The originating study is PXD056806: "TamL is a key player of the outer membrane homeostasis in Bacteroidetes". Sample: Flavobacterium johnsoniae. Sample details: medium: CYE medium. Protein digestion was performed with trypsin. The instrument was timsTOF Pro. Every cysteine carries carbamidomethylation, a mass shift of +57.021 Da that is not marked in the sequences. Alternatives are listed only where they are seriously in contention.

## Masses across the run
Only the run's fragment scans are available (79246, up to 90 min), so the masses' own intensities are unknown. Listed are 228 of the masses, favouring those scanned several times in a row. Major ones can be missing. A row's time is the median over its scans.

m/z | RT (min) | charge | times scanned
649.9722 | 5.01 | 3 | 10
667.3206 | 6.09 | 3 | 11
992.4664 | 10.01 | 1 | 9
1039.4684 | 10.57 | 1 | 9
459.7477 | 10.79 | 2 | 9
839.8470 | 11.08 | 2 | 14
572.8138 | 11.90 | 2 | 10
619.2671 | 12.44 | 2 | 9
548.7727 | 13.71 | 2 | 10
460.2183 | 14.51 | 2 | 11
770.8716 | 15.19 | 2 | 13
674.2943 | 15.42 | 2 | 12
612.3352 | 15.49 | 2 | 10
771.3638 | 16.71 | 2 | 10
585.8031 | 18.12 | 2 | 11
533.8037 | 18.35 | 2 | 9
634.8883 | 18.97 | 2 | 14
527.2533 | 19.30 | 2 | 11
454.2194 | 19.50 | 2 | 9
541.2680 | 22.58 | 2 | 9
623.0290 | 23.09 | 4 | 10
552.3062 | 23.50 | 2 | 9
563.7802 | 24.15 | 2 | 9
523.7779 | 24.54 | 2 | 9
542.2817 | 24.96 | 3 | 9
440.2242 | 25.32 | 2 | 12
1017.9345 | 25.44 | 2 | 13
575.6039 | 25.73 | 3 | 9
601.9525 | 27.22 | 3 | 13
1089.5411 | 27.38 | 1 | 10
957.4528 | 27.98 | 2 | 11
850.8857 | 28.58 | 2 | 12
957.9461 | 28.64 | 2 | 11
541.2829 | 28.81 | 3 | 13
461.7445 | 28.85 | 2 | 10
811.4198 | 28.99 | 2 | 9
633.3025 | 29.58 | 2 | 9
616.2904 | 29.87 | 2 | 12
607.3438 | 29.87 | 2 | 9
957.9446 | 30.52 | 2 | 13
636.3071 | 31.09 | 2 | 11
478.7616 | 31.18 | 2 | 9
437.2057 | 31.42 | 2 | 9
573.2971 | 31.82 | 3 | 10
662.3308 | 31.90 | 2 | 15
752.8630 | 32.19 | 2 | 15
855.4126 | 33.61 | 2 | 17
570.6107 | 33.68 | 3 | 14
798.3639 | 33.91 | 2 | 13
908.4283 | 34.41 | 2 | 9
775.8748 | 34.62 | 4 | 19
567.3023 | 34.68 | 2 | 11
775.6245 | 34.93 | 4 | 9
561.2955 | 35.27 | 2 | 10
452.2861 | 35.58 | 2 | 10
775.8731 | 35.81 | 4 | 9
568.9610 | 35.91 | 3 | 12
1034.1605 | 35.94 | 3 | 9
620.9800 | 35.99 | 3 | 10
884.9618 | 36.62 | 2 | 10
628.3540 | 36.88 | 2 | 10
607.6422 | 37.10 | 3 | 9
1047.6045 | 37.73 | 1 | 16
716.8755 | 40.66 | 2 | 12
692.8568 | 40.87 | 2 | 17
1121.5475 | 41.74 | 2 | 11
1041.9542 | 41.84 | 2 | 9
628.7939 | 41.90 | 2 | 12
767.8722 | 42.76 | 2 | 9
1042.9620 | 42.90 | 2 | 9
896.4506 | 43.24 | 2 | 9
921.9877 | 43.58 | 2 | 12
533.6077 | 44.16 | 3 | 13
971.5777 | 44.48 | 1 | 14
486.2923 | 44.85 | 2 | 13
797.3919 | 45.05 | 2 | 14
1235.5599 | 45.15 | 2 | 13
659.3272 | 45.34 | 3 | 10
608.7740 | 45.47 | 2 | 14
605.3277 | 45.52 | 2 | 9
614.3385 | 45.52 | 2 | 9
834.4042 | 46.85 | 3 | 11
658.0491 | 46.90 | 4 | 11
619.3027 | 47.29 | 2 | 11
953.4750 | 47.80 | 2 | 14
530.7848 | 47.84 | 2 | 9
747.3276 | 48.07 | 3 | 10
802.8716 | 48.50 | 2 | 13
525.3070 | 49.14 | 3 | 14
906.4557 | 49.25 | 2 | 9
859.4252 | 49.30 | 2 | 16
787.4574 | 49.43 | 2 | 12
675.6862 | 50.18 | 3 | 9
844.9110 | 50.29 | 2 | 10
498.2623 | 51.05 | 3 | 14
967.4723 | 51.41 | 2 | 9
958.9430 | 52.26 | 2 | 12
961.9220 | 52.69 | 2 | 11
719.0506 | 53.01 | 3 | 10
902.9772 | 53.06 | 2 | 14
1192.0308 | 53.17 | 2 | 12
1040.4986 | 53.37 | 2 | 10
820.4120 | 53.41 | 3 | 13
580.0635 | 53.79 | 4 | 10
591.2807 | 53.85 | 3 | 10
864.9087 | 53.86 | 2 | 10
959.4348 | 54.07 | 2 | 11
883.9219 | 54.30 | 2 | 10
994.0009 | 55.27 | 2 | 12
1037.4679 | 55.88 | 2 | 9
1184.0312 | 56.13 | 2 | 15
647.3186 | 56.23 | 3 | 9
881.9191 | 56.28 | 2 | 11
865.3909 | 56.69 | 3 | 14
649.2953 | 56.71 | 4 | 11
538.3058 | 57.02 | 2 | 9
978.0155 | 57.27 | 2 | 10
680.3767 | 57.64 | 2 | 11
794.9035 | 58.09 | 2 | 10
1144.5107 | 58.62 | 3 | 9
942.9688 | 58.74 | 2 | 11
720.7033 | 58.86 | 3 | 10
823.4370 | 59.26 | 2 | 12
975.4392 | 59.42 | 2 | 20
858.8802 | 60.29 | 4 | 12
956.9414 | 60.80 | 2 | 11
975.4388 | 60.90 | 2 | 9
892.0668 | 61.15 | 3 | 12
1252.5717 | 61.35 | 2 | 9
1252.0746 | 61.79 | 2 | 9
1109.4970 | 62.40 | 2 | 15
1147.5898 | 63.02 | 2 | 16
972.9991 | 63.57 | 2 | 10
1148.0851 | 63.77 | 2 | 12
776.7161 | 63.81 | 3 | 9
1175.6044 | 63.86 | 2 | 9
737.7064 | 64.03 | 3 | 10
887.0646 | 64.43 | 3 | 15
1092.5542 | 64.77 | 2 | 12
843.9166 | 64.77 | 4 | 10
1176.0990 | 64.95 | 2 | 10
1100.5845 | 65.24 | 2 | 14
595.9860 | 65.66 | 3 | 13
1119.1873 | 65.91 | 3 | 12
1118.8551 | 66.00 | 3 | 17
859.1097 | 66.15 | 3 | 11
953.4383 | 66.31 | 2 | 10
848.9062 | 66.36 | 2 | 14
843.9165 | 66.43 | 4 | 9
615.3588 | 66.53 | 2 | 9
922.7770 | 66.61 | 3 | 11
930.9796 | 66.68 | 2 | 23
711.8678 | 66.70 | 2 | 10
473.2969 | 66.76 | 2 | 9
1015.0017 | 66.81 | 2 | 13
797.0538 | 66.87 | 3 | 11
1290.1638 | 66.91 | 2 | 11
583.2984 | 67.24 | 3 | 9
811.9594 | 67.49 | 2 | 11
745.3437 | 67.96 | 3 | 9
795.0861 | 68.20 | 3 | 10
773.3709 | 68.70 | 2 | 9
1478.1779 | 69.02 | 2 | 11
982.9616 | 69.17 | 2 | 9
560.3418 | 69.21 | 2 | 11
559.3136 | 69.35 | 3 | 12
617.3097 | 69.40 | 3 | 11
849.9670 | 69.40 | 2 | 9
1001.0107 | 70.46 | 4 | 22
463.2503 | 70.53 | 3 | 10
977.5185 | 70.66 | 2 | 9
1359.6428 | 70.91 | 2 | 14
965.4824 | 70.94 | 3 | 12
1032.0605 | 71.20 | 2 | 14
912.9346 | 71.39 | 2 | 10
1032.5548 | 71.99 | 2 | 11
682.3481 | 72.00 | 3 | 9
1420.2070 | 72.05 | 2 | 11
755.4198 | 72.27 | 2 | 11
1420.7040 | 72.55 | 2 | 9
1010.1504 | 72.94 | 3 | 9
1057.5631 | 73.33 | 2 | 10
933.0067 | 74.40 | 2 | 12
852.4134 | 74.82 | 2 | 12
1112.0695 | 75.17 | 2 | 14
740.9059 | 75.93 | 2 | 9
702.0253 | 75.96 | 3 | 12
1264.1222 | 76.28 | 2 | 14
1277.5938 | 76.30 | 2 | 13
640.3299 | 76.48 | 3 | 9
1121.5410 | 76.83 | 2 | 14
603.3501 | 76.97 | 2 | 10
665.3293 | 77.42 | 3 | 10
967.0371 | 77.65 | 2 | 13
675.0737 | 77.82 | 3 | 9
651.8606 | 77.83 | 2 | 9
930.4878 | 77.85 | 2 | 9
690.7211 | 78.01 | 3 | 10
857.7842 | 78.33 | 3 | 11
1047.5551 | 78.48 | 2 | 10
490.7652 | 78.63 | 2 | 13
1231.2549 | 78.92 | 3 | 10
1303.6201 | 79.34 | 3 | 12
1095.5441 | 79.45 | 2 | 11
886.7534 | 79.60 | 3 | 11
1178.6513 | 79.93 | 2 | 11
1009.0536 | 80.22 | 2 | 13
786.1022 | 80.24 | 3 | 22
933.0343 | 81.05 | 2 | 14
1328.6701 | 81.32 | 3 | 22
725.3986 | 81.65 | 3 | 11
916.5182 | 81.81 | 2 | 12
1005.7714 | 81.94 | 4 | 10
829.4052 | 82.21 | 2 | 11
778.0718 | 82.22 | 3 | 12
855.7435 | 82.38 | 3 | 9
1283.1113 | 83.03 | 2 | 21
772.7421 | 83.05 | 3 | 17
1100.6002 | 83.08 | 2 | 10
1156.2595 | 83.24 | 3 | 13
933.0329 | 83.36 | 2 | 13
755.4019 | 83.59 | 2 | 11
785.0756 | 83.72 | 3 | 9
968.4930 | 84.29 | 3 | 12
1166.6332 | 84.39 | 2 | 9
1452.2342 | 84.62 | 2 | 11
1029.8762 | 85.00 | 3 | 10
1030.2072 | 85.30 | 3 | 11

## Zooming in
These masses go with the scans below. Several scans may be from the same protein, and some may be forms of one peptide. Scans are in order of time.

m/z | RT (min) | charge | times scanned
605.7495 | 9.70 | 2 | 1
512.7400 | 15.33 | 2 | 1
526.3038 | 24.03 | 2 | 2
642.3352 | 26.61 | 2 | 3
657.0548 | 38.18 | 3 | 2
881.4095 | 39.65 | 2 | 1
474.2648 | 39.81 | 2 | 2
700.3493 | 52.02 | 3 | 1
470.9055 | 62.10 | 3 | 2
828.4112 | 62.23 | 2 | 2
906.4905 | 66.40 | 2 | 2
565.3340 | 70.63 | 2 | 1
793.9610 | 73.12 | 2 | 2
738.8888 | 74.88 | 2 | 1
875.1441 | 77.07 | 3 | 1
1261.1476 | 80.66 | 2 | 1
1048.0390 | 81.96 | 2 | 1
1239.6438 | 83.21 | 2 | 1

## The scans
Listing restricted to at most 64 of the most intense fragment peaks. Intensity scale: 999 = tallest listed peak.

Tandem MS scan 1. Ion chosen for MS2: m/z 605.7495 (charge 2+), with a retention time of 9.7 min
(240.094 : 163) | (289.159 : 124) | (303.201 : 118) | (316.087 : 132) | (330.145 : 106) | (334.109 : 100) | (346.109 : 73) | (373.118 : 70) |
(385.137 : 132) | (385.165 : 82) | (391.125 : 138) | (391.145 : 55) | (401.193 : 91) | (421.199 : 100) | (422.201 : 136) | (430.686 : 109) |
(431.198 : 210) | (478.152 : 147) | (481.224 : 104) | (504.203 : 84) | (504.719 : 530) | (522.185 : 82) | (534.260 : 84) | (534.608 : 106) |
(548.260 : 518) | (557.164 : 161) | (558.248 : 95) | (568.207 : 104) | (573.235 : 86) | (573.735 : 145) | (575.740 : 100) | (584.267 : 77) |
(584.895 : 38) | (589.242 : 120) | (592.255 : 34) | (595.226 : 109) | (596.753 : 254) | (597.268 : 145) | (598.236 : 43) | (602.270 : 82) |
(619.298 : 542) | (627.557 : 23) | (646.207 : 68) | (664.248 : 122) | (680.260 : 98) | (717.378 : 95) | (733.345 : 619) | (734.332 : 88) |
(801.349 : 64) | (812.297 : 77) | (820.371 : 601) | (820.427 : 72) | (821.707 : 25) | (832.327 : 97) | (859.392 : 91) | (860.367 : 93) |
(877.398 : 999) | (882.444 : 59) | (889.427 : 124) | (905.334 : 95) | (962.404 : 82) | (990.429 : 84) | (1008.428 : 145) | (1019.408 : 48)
Ion assignments: {"y2": 289.159, "y4": 548.260, "y5": 619.298, "y6": 733.345, "y7": 820.371, "y8": 877.398, "y9": 1008.428, "y9^2": 504.719, "b3": 334.109, "b4": 391.125, "b5": 478.152, "y5-NH3": 602.270, "y8-H2O": 859.392, "y8-NH3": 860.367, "y8-NH3^2": 430.686, "y9-H2O": 990.429, "b4-H2O": 373.118, "b7-NH3": 646.207, "precursor-H2O^2": 596.753}
Putative peptide: SDMGSNAQMNR (confident)
From: ATP-dependent DNA helicase RecG (SAMN05444388_11047, A0A1M5SLI4)

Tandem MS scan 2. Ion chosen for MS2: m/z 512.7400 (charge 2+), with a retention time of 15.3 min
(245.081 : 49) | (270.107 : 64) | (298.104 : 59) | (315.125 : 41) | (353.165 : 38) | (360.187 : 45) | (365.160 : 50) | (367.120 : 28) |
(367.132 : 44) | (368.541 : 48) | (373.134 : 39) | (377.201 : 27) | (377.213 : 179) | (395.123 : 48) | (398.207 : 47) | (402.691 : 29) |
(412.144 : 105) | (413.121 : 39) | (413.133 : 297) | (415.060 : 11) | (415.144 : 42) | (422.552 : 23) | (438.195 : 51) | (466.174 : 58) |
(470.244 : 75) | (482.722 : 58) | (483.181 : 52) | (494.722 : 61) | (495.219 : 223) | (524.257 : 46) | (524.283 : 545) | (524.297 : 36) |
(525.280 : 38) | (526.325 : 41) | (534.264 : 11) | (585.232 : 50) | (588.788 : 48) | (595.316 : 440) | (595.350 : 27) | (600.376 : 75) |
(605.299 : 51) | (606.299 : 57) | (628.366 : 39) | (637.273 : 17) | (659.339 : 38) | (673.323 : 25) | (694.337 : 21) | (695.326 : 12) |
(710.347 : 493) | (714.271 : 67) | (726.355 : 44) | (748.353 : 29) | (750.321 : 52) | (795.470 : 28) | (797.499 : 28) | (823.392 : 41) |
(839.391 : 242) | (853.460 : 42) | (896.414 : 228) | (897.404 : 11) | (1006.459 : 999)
Ion assignments: {"y3": 377.213, "y4": 524.283, "y5": 595.316, "y6": 710.347, "y7": 839.391, "y8": 896.414, "b3": 315.125, "y3-NH3": 360.187, "b3-NH3": 298.104, "b4-H2O": 412.144, "b4-NH3": 413.133, "b5-H2O": 483.181, "internal GEDA": 373.134}
Putative peptide: QGEDAFTTR (confident)
From: RagB/SusD domain protein (Fjoh_0666, A5FM74)

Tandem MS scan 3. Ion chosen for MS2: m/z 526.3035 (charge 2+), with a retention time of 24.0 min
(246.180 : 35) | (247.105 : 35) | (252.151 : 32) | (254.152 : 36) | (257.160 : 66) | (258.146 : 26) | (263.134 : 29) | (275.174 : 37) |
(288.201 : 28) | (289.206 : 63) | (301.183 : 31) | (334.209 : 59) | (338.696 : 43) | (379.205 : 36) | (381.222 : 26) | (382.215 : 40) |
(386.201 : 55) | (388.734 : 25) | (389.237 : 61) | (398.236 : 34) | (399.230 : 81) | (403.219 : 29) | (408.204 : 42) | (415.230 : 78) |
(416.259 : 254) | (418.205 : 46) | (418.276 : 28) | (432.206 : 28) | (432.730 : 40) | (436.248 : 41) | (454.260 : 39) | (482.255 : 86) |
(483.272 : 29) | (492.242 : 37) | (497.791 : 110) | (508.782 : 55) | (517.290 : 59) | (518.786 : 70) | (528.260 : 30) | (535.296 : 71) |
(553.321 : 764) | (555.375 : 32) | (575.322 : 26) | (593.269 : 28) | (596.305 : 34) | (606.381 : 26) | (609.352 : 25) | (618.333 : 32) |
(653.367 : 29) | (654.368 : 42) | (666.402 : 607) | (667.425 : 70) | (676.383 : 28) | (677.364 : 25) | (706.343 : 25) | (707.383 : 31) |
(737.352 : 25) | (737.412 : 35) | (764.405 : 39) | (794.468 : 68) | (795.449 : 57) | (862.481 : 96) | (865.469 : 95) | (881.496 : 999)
Ion assignments: {"y2": 288.201, "y3": 416.259, "y4": 553.321, "y5": 666.402, "y6": 794.468, "y7": 881.496, "y8^2": 497.791, "b3": 258.146, "b4": 386.201, "b7": 764.405, "y3-NH3": 399.230, "y7-NH3^2": 432.730, "b5-NH3": 482.255, "b6-H2O": 618.333, "precursor-H2O^2": 517.290, "internal QLH": 379.205}
Putative peptide: GLSQLHQLR (confident)
From: ATP-dependent DNA helicase RecG (SAMN05444388_11047, A0A1M5SLI4)

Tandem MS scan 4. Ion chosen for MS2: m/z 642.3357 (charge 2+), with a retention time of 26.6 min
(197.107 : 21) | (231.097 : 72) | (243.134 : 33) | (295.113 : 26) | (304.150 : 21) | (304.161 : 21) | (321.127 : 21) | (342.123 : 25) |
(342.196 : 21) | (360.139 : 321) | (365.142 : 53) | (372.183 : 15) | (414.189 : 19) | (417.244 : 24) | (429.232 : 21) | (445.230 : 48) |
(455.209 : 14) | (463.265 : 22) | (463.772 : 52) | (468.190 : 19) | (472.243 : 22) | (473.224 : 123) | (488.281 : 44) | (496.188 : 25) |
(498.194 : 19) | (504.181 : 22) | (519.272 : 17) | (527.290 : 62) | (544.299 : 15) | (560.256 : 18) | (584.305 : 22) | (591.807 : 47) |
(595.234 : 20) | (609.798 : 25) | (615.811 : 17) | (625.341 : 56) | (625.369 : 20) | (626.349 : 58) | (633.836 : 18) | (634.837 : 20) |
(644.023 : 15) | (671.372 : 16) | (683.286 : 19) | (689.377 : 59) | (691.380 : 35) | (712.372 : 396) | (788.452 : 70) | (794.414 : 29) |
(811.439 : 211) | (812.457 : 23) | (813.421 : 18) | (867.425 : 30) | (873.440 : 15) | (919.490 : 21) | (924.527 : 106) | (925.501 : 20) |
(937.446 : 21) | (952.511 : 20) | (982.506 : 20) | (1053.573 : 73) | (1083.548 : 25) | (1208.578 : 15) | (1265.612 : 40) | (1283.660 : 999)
Ion assignments: {"y2": 304.161, "y3": 417.244, "y4": 488.281, "y5": 625.341, "y6": 712.372, "y7": 811.439, "y8": 924.527, "y9": 1053.573, "y9^2": 527.290, "y10^2": 591.807, "b2": 231.097, "b3": 360.139, "b4": 473.224, "b8": 867.425, "y7-NH3": 794.414, "b4-H2O": 455.209, "a4": 445.230, "precursor": 1283.660, "internal EL": 243.134, "internal ELVS": 429.232}
Putative peptide: TEELVSHAIER (confident)
From: Cystathionine beta-synthase (SAMN05444388_11363, A0A1M5U9R4)

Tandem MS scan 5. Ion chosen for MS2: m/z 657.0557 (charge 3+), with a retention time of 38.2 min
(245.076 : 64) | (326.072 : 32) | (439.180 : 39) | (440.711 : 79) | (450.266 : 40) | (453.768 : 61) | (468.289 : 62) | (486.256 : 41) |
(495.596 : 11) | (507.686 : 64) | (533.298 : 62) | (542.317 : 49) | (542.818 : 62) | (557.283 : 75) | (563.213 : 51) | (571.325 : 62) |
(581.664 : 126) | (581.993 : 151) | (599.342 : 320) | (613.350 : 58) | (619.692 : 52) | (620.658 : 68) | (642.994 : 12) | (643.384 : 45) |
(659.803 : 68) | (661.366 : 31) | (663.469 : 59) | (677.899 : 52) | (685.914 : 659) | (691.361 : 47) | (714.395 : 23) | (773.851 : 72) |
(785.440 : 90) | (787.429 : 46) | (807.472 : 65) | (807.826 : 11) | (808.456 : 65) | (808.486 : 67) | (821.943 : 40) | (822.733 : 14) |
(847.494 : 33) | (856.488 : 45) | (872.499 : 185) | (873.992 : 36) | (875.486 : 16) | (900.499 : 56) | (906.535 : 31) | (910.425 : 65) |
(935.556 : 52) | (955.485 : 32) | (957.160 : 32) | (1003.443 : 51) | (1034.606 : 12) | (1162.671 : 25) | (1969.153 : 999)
Ion assignments: {"y7": 807.472, "y8": 935.556, "y8^2": 468.289, "y12^2": 685.914, "y15^3": 581.664, "b5": 599.342, "b8": 906.535, "b8^2": 453.768, "b9": 1034.606, "b10": 1162.671, "precursor": 1969.153, "internal LKED": 486.256, "internal PEHAIL": 661.366}
Putative peptide: ILKEDPPLQKPEHAILK (probable)
From: ATP-dependent DNA helicase RecG (SAMN05444388_11047, A0A1M5SLI4)

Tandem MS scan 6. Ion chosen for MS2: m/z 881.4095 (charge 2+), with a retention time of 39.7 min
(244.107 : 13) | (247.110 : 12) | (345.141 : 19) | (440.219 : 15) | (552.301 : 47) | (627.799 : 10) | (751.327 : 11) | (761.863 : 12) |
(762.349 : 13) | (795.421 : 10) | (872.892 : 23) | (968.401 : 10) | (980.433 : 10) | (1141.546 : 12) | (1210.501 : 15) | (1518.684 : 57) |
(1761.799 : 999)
Ion assignments: {"y4": 552.301, "y6": 795.421, "y10^2": 627.799, "y12": 1518.684, "b2": 244.107, "b10": 1210.501, "y12-NH3^2": 751.327, "precursor-NH3^2": 872.892, "precursor": 1761.799}
Putative peptide: GWYTNETDKDLYEK (probable)
From: RagB/SusD domain protein (Fjoh_0666, A5FM74)

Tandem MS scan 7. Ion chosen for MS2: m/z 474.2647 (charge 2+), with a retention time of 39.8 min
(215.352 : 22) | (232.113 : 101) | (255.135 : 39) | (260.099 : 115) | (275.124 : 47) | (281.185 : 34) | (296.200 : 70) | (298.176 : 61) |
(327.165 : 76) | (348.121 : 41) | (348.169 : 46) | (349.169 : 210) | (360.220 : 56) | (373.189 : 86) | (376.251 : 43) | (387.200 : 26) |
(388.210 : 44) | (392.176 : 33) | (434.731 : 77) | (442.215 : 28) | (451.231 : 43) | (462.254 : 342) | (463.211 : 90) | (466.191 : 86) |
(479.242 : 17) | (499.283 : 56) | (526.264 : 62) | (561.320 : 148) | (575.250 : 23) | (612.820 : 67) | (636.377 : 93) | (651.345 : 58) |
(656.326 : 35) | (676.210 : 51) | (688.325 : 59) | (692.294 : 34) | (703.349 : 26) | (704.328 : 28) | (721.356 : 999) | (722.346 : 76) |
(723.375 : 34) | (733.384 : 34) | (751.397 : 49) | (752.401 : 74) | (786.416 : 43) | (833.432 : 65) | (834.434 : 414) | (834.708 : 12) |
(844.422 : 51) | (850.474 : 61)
Ion assignments: {"y3": 349.169, "y4": 462.254, "y5": 561.320, "y6": 721.356, "y7": 834.434, "b3": 387.200, "y6-NH3": 704.328, "internal ICV": 373.189}
Putative peptide: LICVISDK (confident)
From: Cystathionine beta-synthase (SAMN05444388_11363, A0A1M5U9R4)

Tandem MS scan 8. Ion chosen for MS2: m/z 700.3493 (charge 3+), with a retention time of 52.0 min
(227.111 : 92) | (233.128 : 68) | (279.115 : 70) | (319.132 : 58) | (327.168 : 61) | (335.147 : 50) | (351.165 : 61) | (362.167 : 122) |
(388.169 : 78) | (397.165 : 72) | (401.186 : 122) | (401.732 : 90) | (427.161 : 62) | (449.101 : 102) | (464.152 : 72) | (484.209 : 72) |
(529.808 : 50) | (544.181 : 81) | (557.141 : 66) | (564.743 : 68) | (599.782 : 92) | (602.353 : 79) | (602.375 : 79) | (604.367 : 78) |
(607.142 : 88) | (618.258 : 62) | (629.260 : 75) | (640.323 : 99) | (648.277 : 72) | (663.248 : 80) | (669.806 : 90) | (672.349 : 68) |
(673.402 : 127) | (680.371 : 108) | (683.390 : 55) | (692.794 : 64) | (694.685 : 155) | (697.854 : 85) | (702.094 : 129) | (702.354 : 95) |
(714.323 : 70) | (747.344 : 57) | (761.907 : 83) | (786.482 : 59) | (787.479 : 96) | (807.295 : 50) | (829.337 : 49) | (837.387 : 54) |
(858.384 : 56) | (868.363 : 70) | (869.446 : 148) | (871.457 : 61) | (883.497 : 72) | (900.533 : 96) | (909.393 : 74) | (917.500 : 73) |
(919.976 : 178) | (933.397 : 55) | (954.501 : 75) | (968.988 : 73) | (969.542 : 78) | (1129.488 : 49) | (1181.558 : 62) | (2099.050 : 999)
Ion assignments: {"y5": 602.353, "y6": 673.402, "y7": 786.482, "y8": 900.533, "y10^2": 529.808, "y16^2": 869.446, "y17^2": 919.976, "b3": 362.167, "y8-NH3": 883.497, "b8-H2O": 909.393, "a2": 233.128, "precursor-NH3^3": 694.685, "precursor": 2099.050}
Putative peptide: YPTSEYSVNSANLAEAVKR (probable)
From: RagB/SusD domain protein (Fjoh_0666, A5FM74)

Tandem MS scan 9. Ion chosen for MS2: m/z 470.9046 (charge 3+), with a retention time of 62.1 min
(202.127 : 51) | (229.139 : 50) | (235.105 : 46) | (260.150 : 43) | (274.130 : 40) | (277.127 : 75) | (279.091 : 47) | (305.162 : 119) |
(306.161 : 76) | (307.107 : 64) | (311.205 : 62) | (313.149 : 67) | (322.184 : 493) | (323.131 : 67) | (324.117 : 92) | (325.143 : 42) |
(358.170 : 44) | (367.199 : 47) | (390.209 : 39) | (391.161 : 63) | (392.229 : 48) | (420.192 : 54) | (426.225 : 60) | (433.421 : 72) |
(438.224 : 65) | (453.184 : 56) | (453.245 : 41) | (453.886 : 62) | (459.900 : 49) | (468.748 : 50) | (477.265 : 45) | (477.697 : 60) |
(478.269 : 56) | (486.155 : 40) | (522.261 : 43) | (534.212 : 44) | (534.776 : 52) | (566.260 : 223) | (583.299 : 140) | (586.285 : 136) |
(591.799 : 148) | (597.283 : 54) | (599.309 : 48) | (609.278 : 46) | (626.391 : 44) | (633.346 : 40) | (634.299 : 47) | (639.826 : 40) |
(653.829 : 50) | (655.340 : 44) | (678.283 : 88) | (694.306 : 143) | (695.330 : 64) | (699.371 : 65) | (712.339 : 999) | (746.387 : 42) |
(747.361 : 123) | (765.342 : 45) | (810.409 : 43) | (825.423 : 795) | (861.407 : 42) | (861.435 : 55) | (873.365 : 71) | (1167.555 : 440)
Ion assignments: nothing assigned
Putative peptide: no peptide assigned

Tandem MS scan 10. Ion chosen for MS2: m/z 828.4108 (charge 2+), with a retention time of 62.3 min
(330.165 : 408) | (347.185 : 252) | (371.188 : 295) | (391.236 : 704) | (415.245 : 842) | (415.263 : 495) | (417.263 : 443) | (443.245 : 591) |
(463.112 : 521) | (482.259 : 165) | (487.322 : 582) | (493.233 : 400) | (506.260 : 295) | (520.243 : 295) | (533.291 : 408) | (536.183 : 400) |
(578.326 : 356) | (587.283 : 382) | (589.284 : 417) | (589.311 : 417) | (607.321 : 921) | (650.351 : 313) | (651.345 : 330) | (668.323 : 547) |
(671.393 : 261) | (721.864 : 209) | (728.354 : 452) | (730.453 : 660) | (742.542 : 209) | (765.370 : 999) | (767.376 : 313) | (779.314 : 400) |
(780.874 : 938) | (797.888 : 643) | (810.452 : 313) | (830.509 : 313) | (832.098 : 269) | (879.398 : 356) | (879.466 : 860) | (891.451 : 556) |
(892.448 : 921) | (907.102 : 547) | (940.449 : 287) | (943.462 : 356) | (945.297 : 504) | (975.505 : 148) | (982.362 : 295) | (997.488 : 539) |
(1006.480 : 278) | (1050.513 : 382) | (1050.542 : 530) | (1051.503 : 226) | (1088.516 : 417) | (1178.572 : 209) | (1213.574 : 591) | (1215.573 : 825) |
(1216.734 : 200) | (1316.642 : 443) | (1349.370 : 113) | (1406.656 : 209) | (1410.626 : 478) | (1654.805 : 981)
Ion assignments: {"y6": 668.323, "y7": 765.370, "y10": 1050.513, "y11": 1213.574, "b3": 330.165, "b4": 443.245, "b8": 891.451}
Putative peptide: LTDLYGDIPYSEAAK (probable)
From: RagB/SusD domain protein (Fjoh_0666, A5FM74)

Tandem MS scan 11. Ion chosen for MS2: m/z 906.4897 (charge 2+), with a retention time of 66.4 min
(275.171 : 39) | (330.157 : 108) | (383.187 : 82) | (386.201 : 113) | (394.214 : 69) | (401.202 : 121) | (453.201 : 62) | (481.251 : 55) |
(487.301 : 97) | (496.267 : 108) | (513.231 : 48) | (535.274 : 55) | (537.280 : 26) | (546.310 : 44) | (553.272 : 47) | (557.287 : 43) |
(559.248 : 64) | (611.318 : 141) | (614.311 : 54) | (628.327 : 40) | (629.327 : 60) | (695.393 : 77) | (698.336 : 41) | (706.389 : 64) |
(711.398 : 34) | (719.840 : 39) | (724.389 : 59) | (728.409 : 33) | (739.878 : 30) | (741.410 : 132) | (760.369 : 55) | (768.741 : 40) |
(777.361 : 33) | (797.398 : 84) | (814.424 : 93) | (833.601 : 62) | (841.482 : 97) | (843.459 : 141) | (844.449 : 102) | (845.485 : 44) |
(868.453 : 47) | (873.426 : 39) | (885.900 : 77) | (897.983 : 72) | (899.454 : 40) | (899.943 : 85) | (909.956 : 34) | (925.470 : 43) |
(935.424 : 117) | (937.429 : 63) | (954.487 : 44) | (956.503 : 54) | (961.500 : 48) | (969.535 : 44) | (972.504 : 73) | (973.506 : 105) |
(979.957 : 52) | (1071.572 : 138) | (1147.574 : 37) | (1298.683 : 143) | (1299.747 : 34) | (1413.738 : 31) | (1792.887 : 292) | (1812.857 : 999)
Ion assignments: {"y2": 275.171, "y7": 843.459, "y8": 972.504, "y9": 1071.572, "y11": 1298.683, "y12^2": 706.389, "y14^2": 814.424, "b4": 401.202, "b6": 628.327, "b7": 741.410, "b9": 969.535, "y3-NH3": 386.201, "y8-H2O": 954.487, "b4-H2O": 383.187, "b5-H2O": 496.267, "b7-NH3": 724.389, "precursor-NH3^2": 897.983}
Putative peptide: ALSELNIVEPTEIQQK (confident)
From: ATP-dependent RNA helicase DeaD (SAMN05444388_110135, A0A1M5SU20)

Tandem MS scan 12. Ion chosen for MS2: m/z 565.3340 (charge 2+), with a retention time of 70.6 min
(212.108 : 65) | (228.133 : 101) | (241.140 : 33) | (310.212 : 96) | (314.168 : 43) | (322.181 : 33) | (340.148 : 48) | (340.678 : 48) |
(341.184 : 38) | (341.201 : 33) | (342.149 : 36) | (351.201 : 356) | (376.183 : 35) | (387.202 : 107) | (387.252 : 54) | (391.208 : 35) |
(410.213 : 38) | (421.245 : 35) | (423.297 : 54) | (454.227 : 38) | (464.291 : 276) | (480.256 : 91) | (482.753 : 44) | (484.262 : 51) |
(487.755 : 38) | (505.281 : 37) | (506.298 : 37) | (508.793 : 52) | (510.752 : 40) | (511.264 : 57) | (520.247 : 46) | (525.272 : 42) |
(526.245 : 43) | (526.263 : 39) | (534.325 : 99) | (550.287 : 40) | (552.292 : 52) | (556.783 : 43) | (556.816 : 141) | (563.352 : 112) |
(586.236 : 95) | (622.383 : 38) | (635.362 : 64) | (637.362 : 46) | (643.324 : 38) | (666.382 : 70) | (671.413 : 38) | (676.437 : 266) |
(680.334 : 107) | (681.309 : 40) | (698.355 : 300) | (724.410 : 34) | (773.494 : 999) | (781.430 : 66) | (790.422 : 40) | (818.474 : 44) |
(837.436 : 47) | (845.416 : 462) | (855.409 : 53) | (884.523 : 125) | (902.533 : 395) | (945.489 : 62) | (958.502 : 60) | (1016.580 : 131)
Ion assignments: {"y3": 351.201, "y4": 464.291, "y5": 563.352, "y6": 676.437, "y7": 773.494, "y7^2": 387.252, "y8": 902.533, "y9": 1016.580, "y9^2": 508.793, "b2": 228.133, "b4": 454.227, "b6": 666.382, "y8-H2O": 884.523, "b3-NH3": 340.148, "b5-NH3": 550.287, "precursor-NH3^2": 556.816, "internal PLV": 310.212, "internal PLVI": 423.297}
Putative peptide: LNEPLVIFGK (confident)
From: ATP-dependent DNA helicase RecG (SAMN05444388_11047, A0A1M5SLI4)

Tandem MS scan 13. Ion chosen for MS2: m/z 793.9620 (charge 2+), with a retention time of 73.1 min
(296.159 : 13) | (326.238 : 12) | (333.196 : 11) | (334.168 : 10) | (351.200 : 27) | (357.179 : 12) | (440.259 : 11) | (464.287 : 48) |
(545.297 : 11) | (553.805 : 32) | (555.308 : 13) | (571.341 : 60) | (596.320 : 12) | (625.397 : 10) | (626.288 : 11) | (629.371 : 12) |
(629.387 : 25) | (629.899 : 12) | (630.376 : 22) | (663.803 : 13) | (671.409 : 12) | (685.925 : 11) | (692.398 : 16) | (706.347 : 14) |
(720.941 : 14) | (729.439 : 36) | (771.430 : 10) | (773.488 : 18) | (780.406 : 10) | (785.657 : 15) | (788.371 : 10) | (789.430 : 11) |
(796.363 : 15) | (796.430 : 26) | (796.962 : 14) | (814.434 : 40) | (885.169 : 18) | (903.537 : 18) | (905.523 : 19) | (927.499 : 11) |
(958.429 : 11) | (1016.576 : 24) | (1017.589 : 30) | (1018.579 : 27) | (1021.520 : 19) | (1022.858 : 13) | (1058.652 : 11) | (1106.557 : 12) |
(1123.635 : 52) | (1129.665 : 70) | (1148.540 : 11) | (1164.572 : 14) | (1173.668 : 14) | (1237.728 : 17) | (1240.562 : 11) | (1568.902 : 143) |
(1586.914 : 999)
Against scan 12, the neutral mass is about 457.26 Da heavier. The peaks in common include scan 12's y3, y4, y7 and y9. Shifted by that mass: that scan's b6 to 1123.635 (b10 here).
Ion assignments: {"y3": 351.200, "y4": 464.287, "y7": 773.488, "y9": 1016.576, "y10": 1129.665, "y11^2": 629.387, "y12^2": 685.925, "y13^2": 729.439, "b5": 571.341, "b7": 814.434, "b10": 1123.635, "b12^2": 692.398, "y13-NH3^2": 720.941, "b4-H2O": 440.259, "b7-H2O": 796.430, "b10-NH3^2": 553.805, "precursor": 1586.914, "internal LNE": 357.179}
Putative peptide: ESLKLNEPLVIFGK (confident)
From: ATP-dependent DNA helicase RecG (SAMN05444388_11047, A0A1M5SLI4)

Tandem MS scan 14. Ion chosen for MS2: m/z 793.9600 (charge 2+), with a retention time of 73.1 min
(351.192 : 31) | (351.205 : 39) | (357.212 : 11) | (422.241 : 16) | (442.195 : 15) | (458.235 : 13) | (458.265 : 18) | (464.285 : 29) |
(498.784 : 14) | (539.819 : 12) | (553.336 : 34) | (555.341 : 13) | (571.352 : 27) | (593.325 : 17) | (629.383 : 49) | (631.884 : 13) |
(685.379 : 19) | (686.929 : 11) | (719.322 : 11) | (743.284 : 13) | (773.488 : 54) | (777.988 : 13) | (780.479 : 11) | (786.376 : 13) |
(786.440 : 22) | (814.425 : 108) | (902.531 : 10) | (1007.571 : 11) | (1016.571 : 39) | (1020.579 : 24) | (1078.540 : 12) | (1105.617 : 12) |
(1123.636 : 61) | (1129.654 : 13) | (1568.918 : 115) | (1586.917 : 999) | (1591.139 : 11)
The same precursor as scan 13 and at about the same time. Shared peaks include that scan's b7, b10, y3, y4, y7, y9, y10 and y11^2.
Ion assignments: {"y3": 351.205, "y4": 464.285, "y7": 773.488, "y8": 902.531, "y9": 1016.571, "y10": 1129.654, "y11^2": 629.383, "b4": 458.265, "b5": 571.352, "b6": 685.379, "b7": 814.425, "b10": 1123.636, "b5-H2O": 553.336, "b10-H2O": 1105.617, "precursor": 1586.917}
Putative peptide: ESLKLNEPLVIFGK (confident)
From: ATP-dependent DNA helicase RecG (SAMN05444388_11047, A0A1M5SLI4)

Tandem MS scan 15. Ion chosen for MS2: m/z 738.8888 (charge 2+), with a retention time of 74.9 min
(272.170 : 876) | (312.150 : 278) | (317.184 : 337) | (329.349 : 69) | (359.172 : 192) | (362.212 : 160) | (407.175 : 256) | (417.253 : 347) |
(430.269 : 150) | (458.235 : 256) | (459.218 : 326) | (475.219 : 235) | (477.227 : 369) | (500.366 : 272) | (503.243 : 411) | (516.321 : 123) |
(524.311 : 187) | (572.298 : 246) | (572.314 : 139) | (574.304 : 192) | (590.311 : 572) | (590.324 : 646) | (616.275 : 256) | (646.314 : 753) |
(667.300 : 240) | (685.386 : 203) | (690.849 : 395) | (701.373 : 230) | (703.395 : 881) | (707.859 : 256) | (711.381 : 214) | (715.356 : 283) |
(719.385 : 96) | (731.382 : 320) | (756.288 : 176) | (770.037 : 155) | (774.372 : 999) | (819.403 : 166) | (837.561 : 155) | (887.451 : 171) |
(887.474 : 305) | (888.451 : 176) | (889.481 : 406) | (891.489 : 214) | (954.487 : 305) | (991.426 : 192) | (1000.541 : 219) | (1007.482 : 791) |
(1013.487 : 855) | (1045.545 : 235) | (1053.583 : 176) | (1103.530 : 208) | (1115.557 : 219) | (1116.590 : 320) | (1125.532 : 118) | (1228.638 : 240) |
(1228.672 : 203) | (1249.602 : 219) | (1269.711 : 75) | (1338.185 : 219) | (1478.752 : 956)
Ion assignments: {"y2": 272.170, "y4": 458.235, "y6": 646.314, "y7": 774.372, "y8": 887.451, "y9": 1000.541, "y10": 1115.557, "y11": 1228.638, "b3": 362.212, "b4": 477.227, "b5": 590.324, "b6": 703.395, "b4-H2O": 459.218, "b5-H2O": 572.314, "b6-H2O": 685.386, "y8 isotope": 888.451}
Putative peptide: TFIDLLQSTADPR (confident)
From: RagB/SusD domain protein (Fjoh_0666, A5FM74)

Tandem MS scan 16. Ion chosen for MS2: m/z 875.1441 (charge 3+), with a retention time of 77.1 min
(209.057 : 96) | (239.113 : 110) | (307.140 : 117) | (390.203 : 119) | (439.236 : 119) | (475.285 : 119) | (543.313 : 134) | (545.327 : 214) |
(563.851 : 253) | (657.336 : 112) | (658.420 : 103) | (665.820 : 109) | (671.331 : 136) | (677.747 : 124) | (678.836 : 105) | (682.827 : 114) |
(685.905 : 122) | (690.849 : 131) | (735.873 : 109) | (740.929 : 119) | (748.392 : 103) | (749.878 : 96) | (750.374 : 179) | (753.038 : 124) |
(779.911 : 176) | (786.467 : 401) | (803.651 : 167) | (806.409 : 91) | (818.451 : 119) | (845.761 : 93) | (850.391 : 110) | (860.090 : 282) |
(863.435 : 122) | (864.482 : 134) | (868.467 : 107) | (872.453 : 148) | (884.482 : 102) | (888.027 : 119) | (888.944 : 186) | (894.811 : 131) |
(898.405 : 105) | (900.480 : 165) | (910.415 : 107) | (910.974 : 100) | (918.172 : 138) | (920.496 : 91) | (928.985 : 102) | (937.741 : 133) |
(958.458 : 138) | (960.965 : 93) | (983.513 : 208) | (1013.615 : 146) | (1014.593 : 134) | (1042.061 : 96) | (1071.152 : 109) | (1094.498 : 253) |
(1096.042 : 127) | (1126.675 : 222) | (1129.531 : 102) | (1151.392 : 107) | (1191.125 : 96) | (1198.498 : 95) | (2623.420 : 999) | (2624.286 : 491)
Ion assignments: {"y5": 545.327, "y6": 658.420, "y7": 786.467, "y9": 1013.615, "y10": 1126.675, "y10^2": 563.851, "b13^2": 671.331, "b19^2": 983.513, "y14-NH3^2": 740.929, "b14-H2O^2": 690.849, "b18-NH3^2": 910.974, "precursor": 2623.420}
Putative peptide: LRGPGDLMGTQQSGVLNLQIADIVK (probable)
From: ATP-dependent DNA helicase RecG (SAMN05444388_11047, A0A1M5SLI4)

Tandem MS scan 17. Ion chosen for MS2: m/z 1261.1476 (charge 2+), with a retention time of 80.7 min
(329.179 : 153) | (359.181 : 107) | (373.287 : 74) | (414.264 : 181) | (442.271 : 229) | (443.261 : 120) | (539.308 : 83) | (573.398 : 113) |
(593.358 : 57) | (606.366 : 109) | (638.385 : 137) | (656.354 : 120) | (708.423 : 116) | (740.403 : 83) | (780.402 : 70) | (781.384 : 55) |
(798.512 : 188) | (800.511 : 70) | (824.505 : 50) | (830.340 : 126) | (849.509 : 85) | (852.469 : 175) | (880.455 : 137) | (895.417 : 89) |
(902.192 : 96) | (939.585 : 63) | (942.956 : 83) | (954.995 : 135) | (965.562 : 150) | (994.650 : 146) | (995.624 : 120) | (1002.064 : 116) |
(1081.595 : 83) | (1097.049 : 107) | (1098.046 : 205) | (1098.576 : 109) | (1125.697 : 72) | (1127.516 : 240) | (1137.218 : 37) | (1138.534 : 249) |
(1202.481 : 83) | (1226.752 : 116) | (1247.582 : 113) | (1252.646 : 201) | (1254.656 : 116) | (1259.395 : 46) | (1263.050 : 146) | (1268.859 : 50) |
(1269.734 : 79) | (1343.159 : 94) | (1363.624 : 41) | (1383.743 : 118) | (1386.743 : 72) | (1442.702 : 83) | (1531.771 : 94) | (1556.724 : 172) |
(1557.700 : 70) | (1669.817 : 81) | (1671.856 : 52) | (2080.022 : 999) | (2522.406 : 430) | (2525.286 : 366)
Ion assignments: {"y6": 780.402, "y7": 895.417, "y10": 1138.534, "y14": 1556.724, "y15": 1669.817, "y19": 2080.022, "y20^2": 1097.049, "b3": 329.179, "b4": 442.271, "b5": 539.308, "b6": 638.385, "b8": 852.469, "b9": 965.562, "b13": 1383.743, "precursor-NH3^2": 1252.646}
Putative peptide: ISQIPVVDIN[Deamidated]GFVGSVDETDLFR (likely)
From: Cystathionine beta-synthase (SAMN05444388_11363, A0A1M5U9R4), if the peptide is right

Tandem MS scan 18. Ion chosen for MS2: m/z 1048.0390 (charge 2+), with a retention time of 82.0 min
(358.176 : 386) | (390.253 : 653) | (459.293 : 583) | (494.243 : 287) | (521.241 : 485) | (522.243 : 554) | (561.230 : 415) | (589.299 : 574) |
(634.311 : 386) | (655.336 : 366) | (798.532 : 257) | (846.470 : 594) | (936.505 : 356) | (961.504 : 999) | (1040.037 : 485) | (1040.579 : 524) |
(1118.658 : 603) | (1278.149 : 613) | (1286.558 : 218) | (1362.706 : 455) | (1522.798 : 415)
Ion assignments: {"y12": 1362.706, "b3": 358.176, "b4": 521.241, "b5": 634.311, "b7": 846.470, "b8": 961.504}
Putative peptide: QTQYLVLDEADEMVSILK (probable)
From: ATP-dependent RNA helicase DeaD (SAMN05444388_110135, A0A1M5SU20)

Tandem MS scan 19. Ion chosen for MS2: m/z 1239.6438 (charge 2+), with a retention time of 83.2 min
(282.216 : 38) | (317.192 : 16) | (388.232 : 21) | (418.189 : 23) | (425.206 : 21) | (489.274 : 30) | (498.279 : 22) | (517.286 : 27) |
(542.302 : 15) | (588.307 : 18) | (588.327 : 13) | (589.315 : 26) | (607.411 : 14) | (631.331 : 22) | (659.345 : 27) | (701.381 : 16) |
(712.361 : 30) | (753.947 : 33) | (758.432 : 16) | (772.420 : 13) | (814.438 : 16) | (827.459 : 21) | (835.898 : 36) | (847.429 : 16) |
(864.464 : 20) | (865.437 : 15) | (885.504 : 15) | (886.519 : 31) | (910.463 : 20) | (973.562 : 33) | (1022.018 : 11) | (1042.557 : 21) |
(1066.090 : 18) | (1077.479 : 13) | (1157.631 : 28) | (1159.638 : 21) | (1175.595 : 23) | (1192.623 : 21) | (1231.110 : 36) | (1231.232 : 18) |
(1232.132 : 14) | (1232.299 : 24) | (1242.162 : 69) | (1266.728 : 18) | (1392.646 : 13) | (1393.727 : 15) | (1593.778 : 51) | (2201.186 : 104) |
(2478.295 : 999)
Ion assignments: {"y3": 317.192, "y4": 388.232, "y6": 588.307, "y7": 701.381, "y8": 864.464, "y11": 1192.623, "y15": 1593.778, "b6": 659.345, "b7": 772.420, "b8": 885.504, "b11": 1157.631, "y8-NH3": 847.429, "y11-NH3": 1175.595, "precursor-NH3^2": 1231.110}
Putative peptide: YDAPLVLISNAETNLYLAEAAAR (probable)
From: RagB/SusD domain protein (Fjoh_0666, A5FM74)

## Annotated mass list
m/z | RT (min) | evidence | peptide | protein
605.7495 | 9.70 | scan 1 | SDMGSNAQMNR | ATP-dependent DNA helicase RecG (A0A1M5SLI4)
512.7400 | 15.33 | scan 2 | QGEDAFTTR | RagB/SusD domain protein (A5FM74)
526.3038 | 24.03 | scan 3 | GLSQLHQLR | ATP-dependent DNA helicase RecG (A0A1M5SLI4)
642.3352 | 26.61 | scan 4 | TEELVSHAIER | Cystathionine beta-synthase (A0A1M5U9R4)
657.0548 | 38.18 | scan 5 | ILKEDPPLQKPEHAILK | ATP-dependent DNA helicase RecG (A0A1M5SLI4)
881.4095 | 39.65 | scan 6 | GWYTNETDKDLYEK | RagB/SusD domain protein (A5FM74)
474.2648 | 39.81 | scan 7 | LICVISDK | Cystathionine beta-synthase (A0A1M5U9R4)
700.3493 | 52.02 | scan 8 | YPTSEYSVNSANLAEAVKR | RagB/SusD domain protein (A5FM74)
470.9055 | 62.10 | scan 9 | not assigned | -
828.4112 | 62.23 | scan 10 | LTDLYGDIPYSEAAK | RagB/SusD domain protein (A5FM74)
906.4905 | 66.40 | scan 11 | ALSELNIVEPTEIQQK | ATP-dependent RNA helicase DeaD (A0A1M5SU20)
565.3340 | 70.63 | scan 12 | LNEPLVIFGK | ATP-dependent DNA helicase RecG (A0A1M5SLI4)
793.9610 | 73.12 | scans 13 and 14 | ESLKLNEPLVIFGK | ATP-dependent DNA helicase RecG (A0A1M5SLI4)
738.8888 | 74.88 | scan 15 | TFIDLLQSTADPR | RagB/SusD domain protein (A5FM74)
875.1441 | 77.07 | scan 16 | LRGPGDLMGTQQSGVLNLQIADIVK | ATP-dependent DNA helicase RecG (A0A1M5SLI4)
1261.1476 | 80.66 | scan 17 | ISQIPVVDIN[Deamidated]GFVGSVDETDLFR (uncertain) | Cystathionine beta-synthase (A0A1M5U9R4), if the peptide is right
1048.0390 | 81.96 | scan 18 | QTQYLVLDEADEMVSILK | ATP-dependent RNA helicase DeaD (A0A1M5SU20)
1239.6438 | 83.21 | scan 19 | YDAPLVLISNAETNLYLAEAAAR | RagB/SusD domain protein (A5FM74)

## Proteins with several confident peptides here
- Scans 1, 3, 5, 12, 13, 14 and 16: 6 peptides of ATP-dependent DNA helicase RecG (SAMN05444388_11047, A0A1M5SLI4). These scans cover residues 108-121, 285-295, 575-583, 630-654 and 669-685 of its 702 residues.
- Scans 2, 6, 8, 10, 15 and 19: 6 peptides of RagB/SusD domain protein (Fjoh_0666, A5FM74). These scans cover residues 136-150, 289-301, 351-387 and 477-504 of its 509 residues.
- Scans 4 and 7: 2 peptides of Cystathionine beta-synthase (SAMN05444388_11363, A0A1M5U9R4). These scans cover residues 90-97 and 349-359 of its 453 residues. Scan 17 may belong here too.
- Scans 11 and 18: 2 peptides of ATP-dependent RNA helicase DeaD (SAMN05444388_110135, A0A1M5SU20). These scans cover residues 17-32 and 147-164 of its 444 residues.